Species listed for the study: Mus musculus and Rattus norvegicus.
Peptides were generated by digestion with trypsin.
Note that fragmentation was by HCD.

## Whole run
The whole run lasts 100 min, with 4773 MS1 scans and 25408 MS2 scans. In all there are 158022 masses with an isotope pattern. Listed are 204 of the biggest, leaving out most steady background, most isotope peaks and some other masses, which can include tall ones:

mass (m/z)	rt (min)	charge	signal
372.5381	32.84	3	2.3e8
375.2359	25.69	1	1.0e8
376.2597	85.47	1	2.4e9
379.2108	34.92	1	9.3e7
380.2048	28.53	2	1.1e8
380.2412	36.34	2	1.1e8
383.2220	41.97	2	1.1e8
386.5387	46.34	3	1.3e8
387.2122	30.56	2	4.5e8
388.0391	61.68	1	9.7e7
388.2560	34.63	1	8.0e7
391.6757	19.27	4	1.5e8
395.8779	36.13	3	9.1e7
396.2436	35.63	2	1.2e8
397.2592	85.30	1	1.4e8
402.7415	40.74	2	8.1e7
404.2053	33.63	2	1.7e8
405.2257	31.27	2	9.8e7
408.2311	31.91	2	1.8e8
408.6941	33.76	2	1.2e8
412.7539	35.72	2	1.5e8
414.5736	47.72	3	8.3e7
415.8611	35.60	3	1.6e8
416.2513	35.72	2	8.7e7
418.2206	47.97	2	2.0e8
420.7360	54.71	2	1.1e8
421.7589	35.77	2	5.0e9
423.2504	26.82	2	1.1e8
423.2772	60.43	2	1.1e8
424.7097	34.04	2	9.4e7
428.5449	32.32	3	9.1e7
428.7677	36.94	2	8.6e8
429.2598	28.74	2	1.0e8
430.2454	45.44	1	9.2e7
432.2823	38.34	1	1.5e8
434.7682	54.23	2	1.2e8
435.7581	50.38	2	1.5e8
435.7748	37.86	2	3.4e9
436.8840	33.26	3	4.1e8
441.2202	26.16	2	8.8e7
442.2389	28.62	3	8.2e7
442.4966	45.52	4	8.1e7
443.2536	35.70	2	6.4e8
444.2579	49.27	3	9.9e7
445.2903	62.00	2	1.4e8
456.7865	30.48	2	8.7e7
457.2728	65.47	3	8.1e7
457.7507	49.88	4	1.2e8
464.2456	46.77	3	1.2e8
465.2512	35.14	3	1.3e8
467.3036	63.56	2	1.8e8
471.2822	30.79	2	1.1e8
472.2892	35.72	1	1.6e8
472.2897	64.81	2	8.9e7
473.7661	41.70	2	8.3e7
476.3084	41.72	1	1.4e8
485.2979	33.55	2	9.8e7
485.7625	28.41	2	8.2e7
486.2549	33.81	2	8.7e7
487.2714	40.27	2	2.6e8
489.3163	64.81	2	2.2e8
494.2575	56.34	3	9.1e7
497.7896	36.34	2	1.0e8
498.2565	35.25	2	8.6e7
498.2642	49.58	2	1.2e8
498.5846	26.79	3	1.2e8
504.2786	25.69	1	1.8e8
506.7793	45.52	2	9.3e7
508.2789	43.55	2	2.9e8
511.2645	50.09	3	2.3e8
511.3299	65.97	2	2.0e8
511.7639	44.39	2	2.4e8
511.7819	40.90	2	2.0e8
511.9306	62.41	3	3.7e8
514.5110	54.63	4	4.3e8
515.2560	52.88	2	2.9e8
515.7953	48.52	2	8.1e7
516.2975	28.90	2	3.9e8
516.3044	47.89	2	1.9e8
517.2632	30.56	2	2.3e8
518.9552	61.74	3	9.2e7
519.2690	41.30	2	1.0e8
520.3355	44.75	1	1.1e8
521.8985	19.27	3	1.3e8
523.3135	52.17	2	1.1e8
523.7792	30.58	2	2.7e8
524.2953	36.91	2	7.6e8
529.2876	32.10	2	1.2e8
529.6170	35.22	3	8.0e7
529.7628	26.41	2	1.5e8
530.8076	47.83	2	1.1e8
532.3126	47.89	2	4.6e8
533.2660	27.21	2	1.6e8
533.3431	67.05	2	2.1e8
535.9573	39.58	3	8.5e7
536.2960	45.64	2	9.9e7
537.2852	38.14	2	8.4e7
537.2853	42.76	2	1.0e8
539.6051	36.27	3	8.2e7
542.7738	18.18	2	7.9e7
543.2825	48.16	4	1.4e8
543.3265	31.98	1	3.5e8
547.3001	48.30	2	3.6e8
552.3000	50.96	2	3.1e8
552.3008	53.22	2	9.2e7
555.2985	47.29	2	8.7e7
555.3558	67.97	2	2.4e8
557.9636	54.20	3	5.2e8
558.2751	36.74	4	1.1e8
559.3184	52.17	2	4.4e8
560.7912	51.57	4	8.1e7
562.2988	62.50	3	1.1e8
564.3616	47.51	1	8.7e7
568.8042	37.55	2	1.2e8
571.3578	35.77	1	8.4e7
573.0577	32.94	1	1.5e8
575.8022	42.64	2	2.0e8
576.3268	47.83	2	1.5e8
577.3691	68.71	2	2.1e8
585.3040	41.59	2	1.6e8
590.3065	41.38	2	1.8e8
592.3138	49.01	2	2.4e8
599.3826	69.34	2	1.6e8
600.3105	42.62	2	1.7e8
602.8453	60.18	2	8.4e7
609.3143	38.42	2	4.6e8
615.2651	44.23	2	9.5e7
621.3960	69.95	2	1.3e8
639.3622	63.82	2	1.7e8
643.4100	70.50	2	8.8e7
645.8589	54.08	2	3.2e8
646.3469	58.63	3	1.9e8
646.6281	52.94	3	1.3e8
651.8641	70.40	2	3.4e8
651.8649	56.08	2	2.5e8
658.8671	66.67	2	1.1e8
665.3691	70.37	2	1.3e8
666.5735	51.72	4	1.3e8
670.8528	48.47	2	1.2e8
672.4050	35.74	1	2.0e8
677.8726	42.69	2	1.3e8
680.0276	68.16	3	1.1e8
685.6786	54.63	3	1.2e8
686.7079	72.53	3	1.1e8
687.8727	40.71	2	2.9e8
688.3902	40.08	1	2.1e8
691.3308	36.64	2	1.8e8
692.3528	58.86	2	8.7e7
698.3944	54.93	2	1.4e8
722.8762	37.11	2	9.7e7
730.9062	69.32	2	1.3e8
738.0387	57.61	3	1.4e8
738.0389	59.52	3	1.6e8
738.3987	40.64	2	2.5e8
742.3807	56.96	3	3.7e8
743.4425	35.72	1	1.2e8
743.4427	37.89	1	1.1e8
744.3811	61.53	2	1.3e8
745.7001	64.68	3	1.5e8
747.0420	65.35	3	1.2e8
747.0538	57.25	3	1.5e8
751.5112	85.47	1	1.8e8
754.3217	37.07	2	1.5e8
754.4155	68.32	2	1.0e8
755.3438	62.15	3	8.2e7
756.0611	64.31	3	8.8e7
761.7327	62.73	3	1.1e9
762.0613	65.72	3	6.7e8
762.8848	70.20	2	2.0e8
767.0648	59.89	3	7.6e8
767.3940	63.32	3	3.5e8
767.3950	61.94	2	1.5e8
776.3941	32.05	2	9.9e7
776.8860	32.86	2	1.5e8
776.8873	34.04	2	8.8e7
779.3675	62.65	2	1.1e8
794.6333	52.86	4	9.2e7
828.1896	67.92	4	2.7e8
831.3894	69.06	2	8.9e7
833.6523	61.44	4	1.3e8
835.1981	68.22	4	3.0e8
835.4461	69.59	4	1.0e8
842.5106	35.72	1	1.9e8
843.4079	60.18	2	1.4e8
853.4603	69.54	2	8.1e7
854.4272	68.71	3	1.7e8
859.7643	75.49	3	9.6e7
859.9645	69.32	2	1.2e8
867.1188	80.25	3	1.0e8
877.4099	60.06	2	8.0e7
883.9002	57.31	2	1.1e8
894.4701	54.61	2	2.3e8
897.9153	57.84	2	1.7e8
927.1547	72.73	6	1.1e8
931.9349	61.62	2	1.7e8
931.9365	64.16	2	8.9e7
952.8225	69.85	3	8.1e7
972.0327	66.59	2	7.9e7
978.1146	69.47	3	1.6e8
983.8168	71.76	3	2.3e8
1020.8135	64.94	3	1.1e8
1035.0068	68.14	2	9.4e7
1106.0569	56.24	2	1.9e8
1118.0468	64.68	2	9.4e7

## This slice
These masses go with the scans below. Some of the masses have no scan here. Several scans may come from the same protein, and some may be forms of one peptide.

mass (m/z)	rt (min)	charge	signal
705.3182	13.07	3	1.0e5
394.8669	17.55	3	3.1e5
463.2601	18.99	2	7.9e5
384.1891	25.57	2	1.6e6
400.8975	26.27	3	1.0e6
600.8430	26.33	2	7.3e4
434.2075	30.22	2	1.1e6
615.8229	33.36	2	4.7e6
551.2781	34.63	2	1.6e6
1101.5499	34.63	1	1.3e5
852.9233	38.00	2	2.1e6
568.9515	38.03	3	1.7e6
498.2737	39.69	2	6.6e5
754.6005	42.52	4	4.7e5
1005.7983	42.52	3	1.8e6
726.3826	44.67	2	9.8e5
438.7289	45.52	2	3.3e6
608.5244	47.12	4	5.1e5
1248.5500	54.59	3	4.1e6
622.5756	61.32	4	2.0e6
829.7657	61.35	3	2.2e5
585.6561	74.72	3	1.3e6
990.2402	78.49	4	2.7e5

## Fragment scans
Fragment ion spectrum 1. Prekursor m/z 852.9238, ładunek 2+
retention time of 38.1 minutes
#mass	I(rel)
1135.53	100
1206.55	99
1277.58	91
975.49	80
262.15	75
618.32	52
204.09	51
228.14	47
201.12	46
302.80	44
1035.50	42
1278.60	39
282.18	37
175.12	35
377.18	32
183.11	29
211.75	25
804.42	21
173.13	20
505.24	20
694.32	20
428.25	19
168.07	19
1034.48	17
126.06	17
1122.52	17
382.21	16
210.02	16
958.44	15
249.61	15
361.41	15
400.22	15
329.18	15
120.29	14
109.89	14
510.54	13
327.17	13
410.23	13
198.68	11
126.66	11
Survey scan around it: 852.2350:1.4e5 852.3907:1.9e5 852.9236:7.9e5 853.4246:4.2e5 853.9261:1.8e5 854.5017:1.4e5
Interpretation: VTVQAAC(cam)GNSVLQDSR (confident)
Matched peaks:
173.13,a2
175.12,y1
183.11,b2-H2O
201.12,b2
228.14,internal-VQ
262.15,y2
282.18,b3-H2O
329.18,internal-TVQ
377.18,y3
400.22,internal-TVQA
428.25,b4
505.24,y4
618.32,y5
694.32,y13-H2O^2+
804.42,y7
975.49,y9
1135.53,y10
1206.55,y11
1277.58,y12

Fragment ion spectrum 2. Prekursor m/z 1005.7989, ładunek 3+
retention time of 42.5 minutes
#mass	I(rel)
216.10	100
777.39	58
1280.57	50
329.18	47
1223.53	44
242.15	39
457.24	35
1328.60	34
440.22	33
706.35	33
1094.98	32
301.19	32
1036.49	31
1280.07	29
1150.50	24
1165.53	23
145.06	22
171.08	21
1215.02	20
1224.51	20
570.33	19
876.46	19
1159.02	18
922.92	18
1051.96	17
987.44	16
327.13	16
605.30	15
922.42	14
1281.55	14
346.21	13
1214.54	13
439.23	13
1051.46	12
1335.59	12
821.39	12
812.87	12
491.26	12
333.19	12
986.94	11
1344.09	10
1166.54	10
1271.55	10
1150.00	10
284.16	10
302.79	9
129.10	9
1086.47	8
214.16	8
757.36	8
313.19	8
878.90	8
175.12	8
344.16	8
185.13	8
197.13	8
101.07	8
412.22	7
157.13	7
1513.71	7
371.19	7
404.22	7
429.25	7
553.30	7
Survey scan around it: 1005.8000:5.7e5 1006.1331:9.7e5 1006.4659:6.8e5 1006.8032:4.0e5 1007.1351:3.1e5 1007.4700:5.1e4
Interpretation: SGALQIEQSEESDQGKYEC(cam)VATNSAGTR (confident)
Matched peaks:
101.07,Imm-Q
145.06,b2
157.13,internal-AL-CO
175.12,y1
185.13,internal-AL
214.16,internal-LQ-CO
216.10,b3
242.15,internal-LQ
301.19,a4
313.19,internal-ALQ
329.18,b4
333.19,y3
371.19,internal-QIE
404.22,y4
429.25,a5
439.23,b5-H2O
440.22,b5-NH3
457.24,b5
491.26,y5
553.30,b6-NH3
570.33,b6
605.30,y6
706.35,y7
757.36,y14^2+
777.39,y8
812.87,y15-NH3^2+
821.39,y15^2+
876.46,y9
878.90,y16^2+
922.42,y17^2+
922.92,y17^2+ isotope
986.94,y18^2+
987.44,y18^2+ isotope
1036.49,y10
1051.46,y19^2+
1051.96,y19^2+ isotope
1086.47,y20-NH3^2+
1094.98,y20^2+
1150.00,y21-H2O^2+
1150.50,y21-NH3^2+
1159.02,y21^2+
1165.53,y11
1215.02,y22-NH3^2+
1223.53,y22^2+
1271.55,y23-NH3^2+
1280.07,y23^2+
1280.57,y23^2+ isotope
1328.60,y12
1335.59,y24-NH3^2+
1344.09,y24^2+
1513.71,y14

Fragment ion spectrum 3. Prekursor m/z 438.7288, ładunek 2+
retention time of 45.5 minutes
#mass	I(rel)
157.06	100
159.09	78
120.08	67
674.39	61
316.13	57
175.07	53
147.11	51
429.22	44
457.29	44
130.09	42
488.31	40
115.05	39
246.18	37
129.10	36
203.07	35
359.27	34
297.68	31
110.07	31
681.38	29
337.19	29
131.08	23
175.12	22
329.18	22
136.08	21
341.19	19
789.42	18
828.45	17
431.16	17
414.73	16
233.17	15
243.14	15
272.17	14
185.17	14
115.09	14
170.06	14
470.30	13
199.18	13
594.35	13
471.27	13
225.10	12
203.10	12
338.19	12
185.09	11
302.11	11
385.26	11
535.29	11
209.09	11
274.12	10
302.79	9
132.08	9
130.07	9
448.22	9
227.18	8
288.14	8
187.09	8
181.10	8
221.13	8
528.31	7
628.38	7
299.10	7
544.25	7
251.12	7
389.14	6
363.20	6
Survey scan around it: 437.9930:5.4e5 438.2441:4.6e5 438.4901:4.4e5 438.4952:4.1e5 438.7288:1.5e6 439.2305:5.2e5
Interpretation: SDWELVK (confident)
Matched peaks:
129.10,y1-H2O
130.09,y1-NH3
147.11,y1
159.09,Imm-W
175.07,a2
203.07,b2
246.18,y2
329.18,y5-NH3^2+
359.27,y3
389.14,b3
429.22,internal-WEL
431.16,internal-DWE
470.30,y4-H2O
488.31,y4
544.25,internal-DWEL
674.39,y5
789.42,y6

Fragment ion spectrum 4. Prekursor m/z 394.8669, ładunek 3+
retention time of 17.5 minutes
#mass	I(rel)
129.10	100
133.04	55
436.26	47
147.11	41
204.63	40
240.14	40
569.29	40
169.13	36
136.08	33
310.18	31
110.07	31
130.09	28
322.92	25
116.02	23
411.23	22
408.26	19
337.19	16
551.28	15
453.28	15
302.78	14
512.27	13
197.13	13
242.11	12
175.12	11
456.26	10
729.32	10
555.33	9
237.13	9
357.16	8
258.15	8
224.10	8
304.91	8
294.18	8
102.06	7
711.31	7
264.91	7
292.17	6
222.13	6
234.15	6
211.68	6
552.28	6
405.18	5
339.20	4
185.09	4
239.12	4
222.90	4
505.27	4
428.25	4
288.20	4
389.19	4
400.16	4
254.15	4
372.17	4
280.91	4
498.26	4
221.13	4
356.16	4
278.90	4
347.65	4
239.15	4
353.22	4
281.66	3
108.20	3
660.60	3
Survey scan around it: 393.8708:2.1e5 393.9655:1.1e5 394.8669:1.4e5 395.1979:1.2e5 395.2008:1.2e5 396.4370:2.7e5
Interpretation: EKPVC(cam)GTTYK (confident)
Matched peaks:
102.06,a1
129.10,y1-H2O
130.09,y1-NH3
133.04,Imm-C(cam)
136.08,Imm-Y
147.11,y1
240.14,b2-H2O
258.15,b2
292.17,y2-H2O
310.18,y2
337.19,b3-H2O
356.16,y6-H2O^2+
357.16,internal-PVC(cam)
389.19,prec-NH3^3+
411.23,y3
436.26,b4-H2O
512.27,y4
551.28,y5-H2O
569.29,y5
711.31,y6-H2O
729.32,y6

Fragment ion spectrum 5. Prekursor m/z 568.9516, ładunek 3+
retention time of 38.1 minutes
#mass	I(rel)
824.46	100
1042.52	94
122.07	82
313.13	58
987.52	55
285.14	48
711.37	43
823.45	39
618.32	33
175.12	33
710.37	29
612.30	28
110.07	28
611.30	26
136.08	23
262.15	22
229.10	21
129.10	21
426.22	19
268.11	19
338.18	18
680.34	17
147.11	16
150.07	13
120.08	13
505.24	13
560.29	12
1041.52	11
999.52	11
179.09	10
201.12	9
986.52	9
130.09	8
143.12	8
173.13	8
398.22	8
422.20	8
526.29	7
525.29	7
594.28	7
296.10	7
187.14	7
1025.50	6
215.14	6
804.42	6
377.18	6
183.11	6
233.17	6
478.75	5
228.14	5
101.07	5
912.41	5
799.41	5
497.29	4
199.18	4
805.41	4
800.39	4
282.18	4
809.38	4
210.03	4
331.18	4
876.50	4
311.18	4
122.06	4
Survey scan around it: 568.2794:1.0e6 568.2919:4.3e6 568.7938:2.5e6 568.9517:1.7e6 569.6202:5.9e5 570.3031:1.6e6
Same neutral mass as scan 1, at another charge and at about the same time. The peaks in common include that scan's b2, y1, y2, y3, y4, y5 and y7.
Interpretation: VTVQAAC(cam)GNSVLQDSR (probable)
Matched peaks:
101.07,Imm-Q
173.13,a2
175.12,y1
183.11,b2-H2O
201.12,b2
262.15,y2
282.18,b3-H2O
377.18,y3
505.24,y4
618.32,y5
804.42,y7

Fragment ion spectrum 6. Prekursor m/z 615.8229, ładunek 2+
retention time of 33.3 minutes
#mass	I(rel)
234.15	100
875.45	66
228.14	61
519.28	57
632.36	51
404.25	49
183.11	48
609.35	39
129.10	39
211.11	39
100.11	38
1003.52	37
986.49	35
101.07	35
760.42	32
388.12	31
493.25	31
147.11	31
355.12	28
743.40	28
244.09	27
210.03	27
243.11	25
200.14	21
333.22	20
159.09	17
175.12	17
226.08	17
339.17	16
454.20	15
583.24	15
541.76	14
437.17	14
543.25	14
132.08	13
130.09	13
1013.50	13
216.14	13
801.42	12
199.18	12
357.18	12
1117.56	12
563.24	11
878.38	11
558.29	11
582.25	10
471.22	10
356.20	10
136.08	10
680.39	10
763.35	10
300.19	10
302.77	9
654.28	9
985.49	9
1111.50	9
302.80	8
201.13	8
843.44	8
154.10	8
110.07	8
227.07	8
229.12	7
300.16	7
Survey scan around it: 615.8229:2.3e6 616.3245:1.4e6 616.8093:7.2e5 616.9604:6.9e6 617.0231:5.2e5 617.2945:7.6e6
Interpretation: LNQDQLDAVSK (confident)
Matched peaks:
101.07,Imm-Q
129.10,y1-H2O
130.09,y1-NH3
147.11,y1
200.14,a2
201.13,internal-LD-CO
211.11,b2-NH3
216.14,y2-H2O
228.14,b2
229.12,internal-LD
234.15,y2
243.11,internal-NQ
244.09,internal-QD
300.16,internal-LDA
333.22,y3
339.17,b3-NH3
356.20,b3
357.18,internal-DQL
404.25,y4
454.20,b4-NH3
471.22,b4
493.25,y9-H2O^2+
519.28,y5
582.25,b5-NH3
632.36,y6
743.40,y7-NH3
760.42,y7
875.45,y8
985.49,y9-H2O
986.49,y9-NH3
1003.52,y9
1117.56,y10

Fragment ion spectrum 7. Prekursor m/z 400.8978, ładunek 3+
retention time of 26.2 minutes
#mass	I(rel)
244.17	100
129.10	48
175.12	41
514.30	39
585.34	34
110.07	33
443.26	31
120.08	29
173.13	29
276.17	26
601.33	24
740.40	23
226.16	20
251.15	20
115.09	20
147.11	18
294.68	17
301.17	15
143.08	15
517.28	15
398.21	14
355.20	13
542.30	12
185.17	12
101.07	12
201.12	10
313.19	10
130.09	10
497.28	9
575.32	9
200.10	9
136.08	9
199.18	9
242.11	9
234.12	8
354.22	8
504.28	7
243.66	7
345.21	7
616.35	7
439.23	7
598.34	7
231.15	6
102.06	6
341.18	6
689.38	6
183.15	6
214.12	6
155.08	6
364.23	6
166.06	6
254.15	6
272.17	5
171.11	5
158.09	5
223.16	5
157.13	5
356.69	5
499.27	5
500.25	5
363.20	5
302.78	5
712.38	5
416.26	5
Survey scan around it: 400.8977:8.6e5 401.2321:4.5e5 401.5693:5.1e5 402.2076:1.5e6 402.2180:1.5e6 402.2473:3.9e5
Interpretation: FKSPGVAAAQPK (confident)
Matched peaks:
101.07,Imm-Q
115.09,internal-AA-CO
120.08,Imm-F
129.10,y1-H2O
130.09,y1-NH3
143.08,internal-AA
147.11,y1
155.08,internal-PG
171.11,internal-VA
200.10,internal-AQ
214.12,internal-AAA
226.16,y2-H2O
242.11,internal-SPG
244.17,y2
254.15,internal-PGV
276.17,b2
313.19,internal-KSP
341.18,internal-SPGV
354.22,y3-H2O
355.20,y3-NH3
363.20,b3
443.26,y4
497.28,y5-NH3
499.27,b5-H2O
500.25,b5-NH3
514.30,y5
517.28,b5
585.34,y6
598.34,b6-H2O
616.35,b6

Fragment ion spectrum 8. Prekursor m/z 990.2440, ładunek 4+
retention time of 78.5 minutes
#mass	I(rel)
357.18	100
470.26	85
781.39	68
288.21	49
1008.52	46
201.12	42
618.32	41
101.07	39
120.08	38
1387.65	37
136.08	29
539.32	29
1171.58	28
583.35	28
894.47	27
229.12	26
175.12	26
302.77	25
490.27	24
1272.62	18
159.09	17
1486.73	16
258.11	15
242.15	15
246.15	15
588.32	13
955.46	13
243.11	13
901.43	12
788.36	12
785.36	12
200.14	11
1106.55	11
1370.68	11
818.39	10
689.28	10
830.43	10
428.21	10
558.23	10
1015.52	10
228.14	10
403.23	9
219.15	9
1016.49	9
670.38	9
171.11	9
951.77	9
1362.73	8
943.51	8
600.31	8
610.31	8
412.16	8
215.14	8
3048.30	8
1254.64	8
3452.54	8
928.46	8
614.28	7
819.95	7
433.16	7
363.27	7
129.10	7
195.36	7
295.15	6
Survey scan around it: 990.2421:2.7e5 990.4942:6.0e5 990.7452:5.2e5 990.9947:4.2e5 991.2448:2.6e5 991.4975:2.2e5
Interpretation: DLQIISTDEQQVFVAVQEWNQVDTYNLYQSDLR (probable)
Matched peaks:
101.07,Imm-Q
120.08,Imm-F
136.08,Imm-Y
159.09,Imm-W
171.11,internal-VA
175.12,y1
200.14,internal-QV-CO
201.12,a2
228.14,internal-QV
229.12,b2
242.15,internal-LQ
243.11,internal-NQ
258.11,internal-EQ
288.21,y2
357.18,b3
403.23,y3
433.16,internal-STDE
470.26,b4
490.27,y4
558.23,internal-QEWN
583.35,b5
600.31,y5-H2O
618.32,y5
670.38,b6
781.39,y6
894.47,y7
1008.52,y8
1171.58,y9
1254.64,y10-H2O
1272.62,y10
1370.68,b12
1387.65,y11
1486.73,y12

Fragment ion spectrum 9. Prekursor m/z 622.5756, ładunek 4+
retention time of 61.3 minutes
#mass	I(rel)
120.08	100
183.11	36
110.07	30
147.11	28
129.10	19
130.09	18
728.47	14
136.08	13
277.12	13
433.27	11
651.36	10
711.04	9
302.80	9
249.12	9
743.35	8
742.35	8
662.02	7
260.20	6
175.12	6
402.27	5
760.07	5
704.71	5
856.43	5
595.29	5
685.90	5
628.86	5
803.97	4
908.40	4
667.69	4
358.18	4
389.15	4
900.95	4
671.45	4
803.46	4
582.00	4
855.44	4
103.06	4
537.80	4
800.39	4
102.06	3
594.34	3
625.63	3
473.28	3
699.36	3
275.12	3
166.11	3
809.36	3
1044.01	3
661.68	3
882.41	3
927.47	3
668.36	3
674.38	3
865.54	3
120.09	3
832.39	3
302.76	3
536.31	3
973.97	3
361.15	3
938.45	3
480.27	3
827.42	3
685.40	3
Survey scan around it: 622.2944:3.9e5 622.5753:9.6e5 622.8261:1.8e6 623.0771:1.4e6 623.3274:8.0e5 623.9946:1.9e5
Interpretation: (pyro)-QVFEEEHHVLYLDHGGVIAAIK (confident)
Matched peaks:
102.06,Imm-E
110.07,Imm-H
120.08,Imm-F
129.10,y1-H2O
130.09,y1-NH3
136.08,Imm-Y
147.11,y1
183.11,a2
249.12,internal-FE-CO
260.20,y2
275.12,internal-HH
277.12,internal-FE
358.18,b3
402.27,y4
433.27,y9^2+
628.86,y12^2+
667.69,y18^3+
671.45,y7
685.40,y13^2+
728.47,y8
803.46,y15^2+
803.97,y15^2+ isotope
865.54,y9

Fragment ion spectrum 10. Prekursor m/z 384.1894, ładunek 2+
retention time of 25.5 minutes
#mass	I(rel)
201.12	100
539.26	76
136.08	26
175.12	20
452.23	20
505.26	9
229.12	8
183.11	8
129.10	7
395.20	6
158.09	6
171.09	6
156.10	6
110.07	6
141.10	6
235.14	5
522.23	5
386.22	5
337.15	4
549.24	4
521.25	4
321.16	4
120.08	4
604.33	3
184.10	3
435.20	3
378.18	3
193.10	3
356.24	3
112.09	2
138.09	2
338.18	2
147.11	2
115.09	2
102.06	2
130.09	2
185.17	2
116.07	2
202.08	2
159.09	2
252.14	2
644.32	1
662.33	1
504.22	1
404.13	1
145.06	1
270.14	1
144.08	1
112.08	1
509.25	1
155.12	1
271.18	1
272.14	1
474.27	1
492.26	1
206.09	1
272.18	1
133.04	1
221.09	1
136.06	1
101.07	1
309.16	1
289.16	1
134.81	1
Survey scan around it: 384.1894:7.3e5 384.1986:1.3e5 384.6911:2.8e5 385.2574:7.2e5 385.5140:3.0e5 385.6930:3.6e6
Interpretation: DLSGGYR (confident)
Matched peaks:
112.09,Imm-R-NH3
136.08,Imm-Y
145.06,internal-SG
158.09,y1-NH3
175.12,y1
193.10,internal-GY-CO
201.12,a2
202.08,internal-SGG
221.09,internal-GY
229.12,b2
321.16,y2-NH3
338.18,y2
378.18,y3-NH3
395.20,y3
435.20,y4-NH3
452.23,y4
521.25,y5-H2O
522.23,y5-NH3
539.26,y5

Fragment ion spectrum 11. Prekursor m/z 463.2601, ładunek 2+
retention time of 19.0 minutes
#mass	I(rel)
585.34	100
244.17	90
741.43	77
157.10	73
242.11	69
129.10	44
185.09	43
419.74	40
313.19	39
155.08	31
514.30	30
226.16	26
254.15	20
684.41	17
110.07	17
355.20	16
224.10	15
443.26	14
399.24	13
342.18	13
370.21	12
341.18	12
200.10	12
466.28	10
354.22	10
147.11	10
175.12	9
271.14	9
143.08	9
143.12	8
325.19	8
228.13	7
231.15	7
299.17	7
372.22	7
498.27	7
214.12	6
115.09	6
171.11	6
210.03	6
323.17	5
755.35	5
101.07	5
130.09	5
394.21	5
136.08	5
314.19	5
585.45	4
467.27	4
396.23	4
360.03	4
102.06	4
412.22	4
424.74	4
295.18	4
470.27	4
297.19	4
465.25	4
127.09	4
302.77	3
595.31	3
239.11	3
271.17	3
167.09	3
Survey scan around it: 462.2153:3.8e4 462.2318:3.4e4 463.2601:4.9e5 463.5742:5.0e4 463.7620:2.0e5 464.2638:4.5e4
Relative to scan 7, this peptide measures about 275.17 Da lighter. Shared peaks include scan 7's y1, y2, y4, y5 and y6. Moved by the same mass: scan 7's b5 to 242.11 (b3 here), b6 to 341.18 (b4 here).
Interpretation: SPGVAAAQPK (confident)
Matched peaks:
101.07,Imm-Q
115.09,internal-AA-CO
127.09,internal-PG-CO
129.10,y1-H2O
130.09,y1-NH3
143.08,internal-AA
143.12,internal-VA-CO
147.11,y1
155.08,internal-PG
157.10,a2
171.11,internal-VA
185.09,b2
200.10,internal-AQ
214.12,a3
224.10,b3-H2O
226.16,y2-H2O
228.13,internal-GVA
242.11,b3
244.17,y2
254.15,internal-PGV
271.14,internal-AAQ
299.17,internal-GVAA
313.19,a4
323.17,b4-H2O
325.19,internal-PGVA
341.18,b4
342.18,internal-AAAQ
354.22,y3-H2O
355.20,y3-NH3
372.22,y3
394.21,b5-H2O
396.23,internal-PGVAA
412.22,b5
419.74,y9^2+
443.26,y4
465.25,b6-H2O
467.27,internal-PGVAAA
514.30,y5
585.34,y6
684.41,y7
741.43,y8

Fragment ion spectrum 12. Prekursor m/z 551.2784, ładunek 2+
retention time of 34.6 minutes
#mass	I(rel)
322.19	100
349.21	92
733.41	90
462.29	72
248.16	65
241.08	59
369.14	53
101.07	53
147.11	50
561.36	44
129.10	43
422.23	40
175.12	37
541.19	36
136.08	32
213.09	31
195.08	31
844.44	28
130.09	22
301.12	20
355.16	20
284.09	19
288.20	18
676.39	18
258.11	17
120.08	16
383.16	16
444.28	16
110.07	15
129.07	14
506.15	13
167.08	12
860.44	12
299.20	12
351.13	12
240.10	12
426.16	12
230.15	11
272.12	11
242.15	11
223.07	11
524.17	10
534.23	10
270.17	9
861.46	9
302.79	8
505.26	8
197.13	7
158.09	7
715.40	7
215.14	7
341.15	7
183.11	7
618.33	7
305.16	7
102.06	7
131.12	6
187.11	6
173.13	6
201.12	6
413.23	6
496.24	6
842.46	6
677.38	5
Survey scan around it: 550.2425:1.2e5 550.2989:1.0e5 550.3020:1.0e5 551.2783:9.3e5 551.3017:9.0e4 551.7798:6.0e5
Interpretation: (pyro)-QEQGDVLTTK (confident)
Matched peaks:
101.07,Imm-Q
102.06,Imm-E
129.10,y1-H2O
130.09,y1-NH3
147.11,y1
197.13,internal-LT-H2O
213.09,a2
215.14,internal-LT
223.07,b2-H2O
230.15,y2-H2O
240.10,internal-EQ-H2O
241.08,b2
248.16,y2
258.11,internal-EQ
272.12,internal-GDV
301.12,internal-QGD
341.15,a3
349.21,y3
351.13,b3-H2O
369.14,b3
422.23,y8-H2O^2+
426.16,b4
444.28,y4-H2O
462.29,y4
524.17,b5-NH3
541.19,b5
561.36,y5
676.39,y6
715.40,y7-H2O
733.41,y7
844.44,y8-NH3

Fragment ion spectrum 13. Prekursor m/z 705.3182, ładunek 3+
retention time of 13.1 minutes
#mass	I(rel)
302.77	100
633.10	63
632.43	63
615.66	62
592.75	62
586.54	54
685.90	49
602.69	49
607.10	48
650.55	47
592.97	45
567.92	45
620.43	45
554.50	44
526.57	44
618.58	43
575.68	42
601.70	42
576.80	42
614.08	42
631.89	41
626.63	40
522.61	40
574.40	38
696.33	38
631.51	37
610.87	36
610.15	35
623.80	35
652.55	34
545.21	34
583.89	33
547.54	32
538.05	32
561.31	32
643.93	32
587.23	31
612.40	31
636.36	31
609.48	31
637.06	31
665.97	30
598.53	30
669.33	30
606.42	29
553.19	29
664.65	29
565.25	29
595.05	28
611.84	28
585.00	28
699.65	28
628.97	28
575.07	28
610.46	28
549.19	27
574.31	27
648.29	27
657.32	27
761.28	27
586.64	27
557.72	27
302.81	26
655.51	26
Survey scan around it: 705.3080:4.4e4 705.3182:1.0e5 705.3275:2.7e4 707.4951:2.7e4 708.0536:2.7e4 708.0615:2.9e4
Interpretation: no reliable match

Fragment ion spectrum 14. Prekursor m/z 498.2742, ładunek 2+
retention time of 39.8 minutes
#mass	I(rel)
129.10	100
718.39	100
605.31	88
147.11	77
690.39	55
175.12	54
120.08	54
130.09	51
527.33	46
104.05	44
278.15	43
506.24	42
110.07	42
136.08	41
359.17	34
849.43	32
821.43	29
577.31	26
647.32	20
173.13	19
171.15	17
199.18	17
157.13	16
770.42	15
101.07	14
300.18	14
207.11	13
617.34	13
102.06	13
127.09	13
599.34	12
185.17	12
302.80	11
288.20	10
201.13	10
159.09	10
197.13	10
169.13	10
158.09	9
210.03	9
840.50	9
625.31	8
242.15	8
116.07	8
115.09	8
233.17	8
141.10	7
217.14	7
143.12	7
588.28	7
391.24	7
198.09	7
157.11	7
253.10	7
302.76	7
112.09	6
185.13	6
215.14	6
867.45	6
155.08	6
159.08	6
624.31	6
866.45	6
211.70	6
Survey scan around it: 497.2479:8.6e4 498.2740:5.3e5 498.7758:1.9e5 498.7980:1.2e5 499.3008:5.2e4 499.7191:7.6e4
Interpretation: RSDFVLMK (confident)
Matched peaks:
104.05,Imm-M
112.09,Imm-R-NH3
120.08,Imm-F
129.10,y1-H2O
130.09,y1-NH3
147.11,y1
278.15,y2
359.17,b3
391.24,y3
506.24,b4
577.31,a5
588.28,b5-NH3
605.31,b5
690.39,a6
718.39,b6
821.43,y7-H2O
849.43,b7

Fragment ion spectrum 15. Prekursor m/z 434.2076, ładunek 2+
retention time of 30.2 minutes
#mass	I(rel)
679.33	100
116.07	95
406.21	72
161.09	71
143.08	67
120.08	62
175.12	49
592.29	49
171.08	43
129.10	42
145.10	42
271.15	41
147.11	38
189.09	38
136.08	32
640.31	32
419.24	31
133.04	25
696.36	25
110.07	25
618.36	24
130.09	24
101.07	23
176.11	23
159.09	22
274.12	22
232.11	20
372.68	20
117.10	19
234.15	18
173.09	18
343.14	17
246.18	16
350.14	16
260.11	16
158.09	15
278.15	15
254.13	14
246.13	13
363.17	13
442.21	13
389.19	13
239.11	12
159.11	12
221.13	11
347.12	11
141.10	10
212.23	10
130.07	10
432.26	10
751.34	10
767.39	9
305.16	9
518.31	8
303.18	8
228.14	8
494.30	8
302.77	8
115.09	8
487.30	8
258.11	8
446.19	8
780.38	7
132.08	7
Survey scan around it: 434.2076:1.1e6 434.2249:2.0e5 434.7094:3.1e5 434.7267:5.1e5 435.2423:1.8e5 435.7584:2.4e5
Interpretation: STSWC(cam)VK (confident)
Matched peaks:
129.10,y1-H2O
130.09,y1-NH3
133.04,Imm-C(cam)
147.11,y1
159.09,Imm-W
161.09,a2
171.08,b2-H2O
189.09,b2
246.18,y2
258.11,b3-H2O
389.19,y3-NH3
406.21,y3
446.19,internal-WC(cam)V
592.29,y4
679.33,y5
780.38,y6

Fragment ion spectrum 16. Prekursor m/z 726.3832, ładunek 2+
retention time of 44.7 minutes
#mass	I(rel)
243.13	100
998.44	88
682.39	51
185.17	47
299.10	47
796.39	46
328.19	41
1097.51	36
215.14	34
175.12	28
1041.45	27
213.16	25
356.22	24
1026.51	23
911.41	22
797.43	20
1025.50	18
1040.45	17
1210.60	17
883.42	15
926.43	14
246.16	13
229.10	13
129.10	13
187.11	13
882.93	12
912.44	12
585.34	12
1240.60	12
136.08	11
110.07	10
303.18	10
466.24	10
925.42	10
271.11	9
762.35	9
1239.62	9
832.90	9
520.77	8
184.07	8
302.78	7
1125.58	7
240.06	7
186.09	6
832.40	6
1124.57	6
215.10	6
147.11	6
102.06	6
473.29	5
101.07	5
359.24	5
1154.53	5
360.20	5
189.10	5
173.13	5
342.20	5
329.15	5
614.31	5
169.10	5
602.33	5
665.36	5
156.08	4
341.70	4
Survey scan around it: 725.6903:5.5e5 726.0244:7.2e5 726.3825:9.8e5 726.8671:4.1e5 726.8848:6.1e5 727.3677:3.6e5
Interpretation: VLDVNDNPPELAR (confident)
Matched peaks:
102.06,Imm-E
175.12,y1
185.17,a2
213.16,b2
246.16,y2
328.19,b3
329.15,internal-DVN
341.70,y6^2+
359.24,y3
585.34,y5
665.36,y6-NH3
682.39,y6
1025.50,y9
1026.51,y9 isotope
1124.57,y10
1125.58,y10 isotope

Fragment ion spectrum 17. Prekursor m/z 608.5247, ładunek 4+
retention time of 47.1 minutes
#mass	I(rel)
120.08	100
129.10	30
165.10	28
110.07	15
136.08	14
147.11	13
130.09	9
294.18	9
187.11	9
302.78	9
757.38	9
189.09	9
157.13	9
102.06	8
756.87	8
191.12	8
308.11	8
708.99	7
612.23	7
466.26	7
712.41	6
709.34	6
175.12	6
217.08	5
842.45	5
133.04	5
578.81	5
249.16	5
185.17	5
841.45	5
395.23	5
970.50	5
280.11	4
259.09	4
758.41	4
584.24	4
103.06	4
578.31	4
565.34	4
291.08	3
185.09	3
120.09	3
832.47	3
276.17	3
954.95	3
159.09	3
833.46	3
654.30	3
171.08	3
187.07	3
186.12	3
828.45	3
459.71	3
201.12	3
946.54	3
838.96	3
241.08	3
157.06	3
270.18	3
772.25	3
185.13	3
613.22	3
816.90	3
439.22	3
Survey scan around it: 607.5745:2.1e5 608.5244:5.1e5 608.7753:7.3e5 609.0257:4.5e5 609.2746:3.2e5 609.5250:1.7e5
Interpretation: FC(cam)SEEEHPMEGKEEFVATFK (confident)
Matched peaks:
102.06,Imm-E
110.07,Imm-H
120.08,Imm-F
129.10,y1-H2O
130.09,y1-NH3
133.04,Imm-C(cam)
147.11,y1
186.12,internal-GK
187.07,internal-EG
189.09,internal-SE-CO
217.08,internal-SE
241.08,internal-EE-H2O
259.09,internal-EE
276.17,y2-H2O
280.11,a2
294.18,y2
308.11,b2
395.23,y3
466.26,y4
565.34,y5
578.31,y10^2+
578.81,y10^2+ isotope
712.41,y6
756.87,y13^2+
757.38,y13^2+ isotope
816.90,y14-NH3^2+
841.45,y7
970.50,y8

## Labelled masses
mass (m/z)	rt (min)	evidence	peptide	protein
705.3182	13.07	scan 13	unlabelled	-
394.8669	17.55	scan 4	EKPVC(cam)GTTYK	Caprin1
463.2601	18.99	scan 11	SPGVAAAQPK	Slc25a12
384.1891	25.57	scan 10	DLSGGYR	Sorcs2
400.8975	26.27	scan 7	FKSPGVAAAQPK	Slc25a12
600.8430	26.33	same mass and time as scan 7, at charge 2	FKSPGVAAAQPK	Slc25a12
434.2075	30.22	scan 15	STSWC(cam)VK	Sorcs2
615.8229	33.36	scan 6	LNQDQLDAVSK	Caprin1
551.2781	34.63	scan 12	(pyro)-QEQGDVLTTK	Sorcs2
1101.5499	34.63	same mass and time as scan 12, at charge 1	(pyro)-QEQGDVLTTK	Sorcs2
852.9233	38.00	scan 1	VTVQAAC(cam)GNSVLQDSR	Sorcs2
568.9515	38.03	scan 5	VTVQAAC(cam)GNSVLQDSR	Sorcs2
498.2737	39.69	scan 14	RSDFVLMK	Sorcs2
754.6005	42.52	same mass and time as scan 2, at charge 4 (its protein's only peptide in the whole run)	SGALQIEQSEESDQGKYEC(cam)VATNSAGTR	Ptprd (rests on one peptide)
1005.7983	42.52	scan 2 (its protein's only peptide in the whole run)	SGALQIEQSEESDQGKYEC(cam)VATNSAGTR	Ptprd (rests on one peptide)
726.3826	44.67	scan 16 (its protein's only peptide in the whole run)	VLDVNDNPPELAR	Cdh18 (rests on one peptide)
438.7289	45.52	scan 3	SDWELVK	Sorcs2
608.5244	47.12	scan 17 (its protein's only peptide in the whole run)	FC(cam)SEEEHPMEGKEEFVATFK	Nrxn2 (rests on one peptide)
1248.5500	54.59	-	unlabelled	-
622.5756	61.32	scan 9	(pyro)-QVFEEEHHVLYLDHGGVIAAIK	Sorcs2
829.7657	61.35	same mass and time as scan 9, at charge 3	(pyro)-QVFEEEHHVLYLDHGGVIAAIK	Sorcs2
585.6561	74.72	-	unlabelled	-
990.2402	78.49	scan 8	DLQIISTDEQQVFVAVQEWNQVDTYNLYQSDLR	Sorcs2

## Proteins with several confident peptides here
- Scans 1, 3, 5, 8, 9, 10, 12, 14 and 15: 8 peptides of VPS10 domain-containing receptor SorCS2 (Sorcs2, Q9EPR5, Mus musculus). These scans cover residues 314-320, 372-379, 388-420, 556-577, 632-638, 680-686, 806-815 and 936-951 of its 1159 residues.
- Scans 4 and 6: 2 peptides of Caprin-1 (Caprin1, Q5M9G3, Rattus norvegicus). These scans cover residues 86-96 and 220-229 of its 707 residues.
- Scans 7 and 11: 2 peptides of Electrogenic aspartate/glutamate antiporter SLC25A12, mitochondrial (Slc25a12, F1LX07, Rattus norvegicus). These scans cover residues 659-670 of its 676 residues.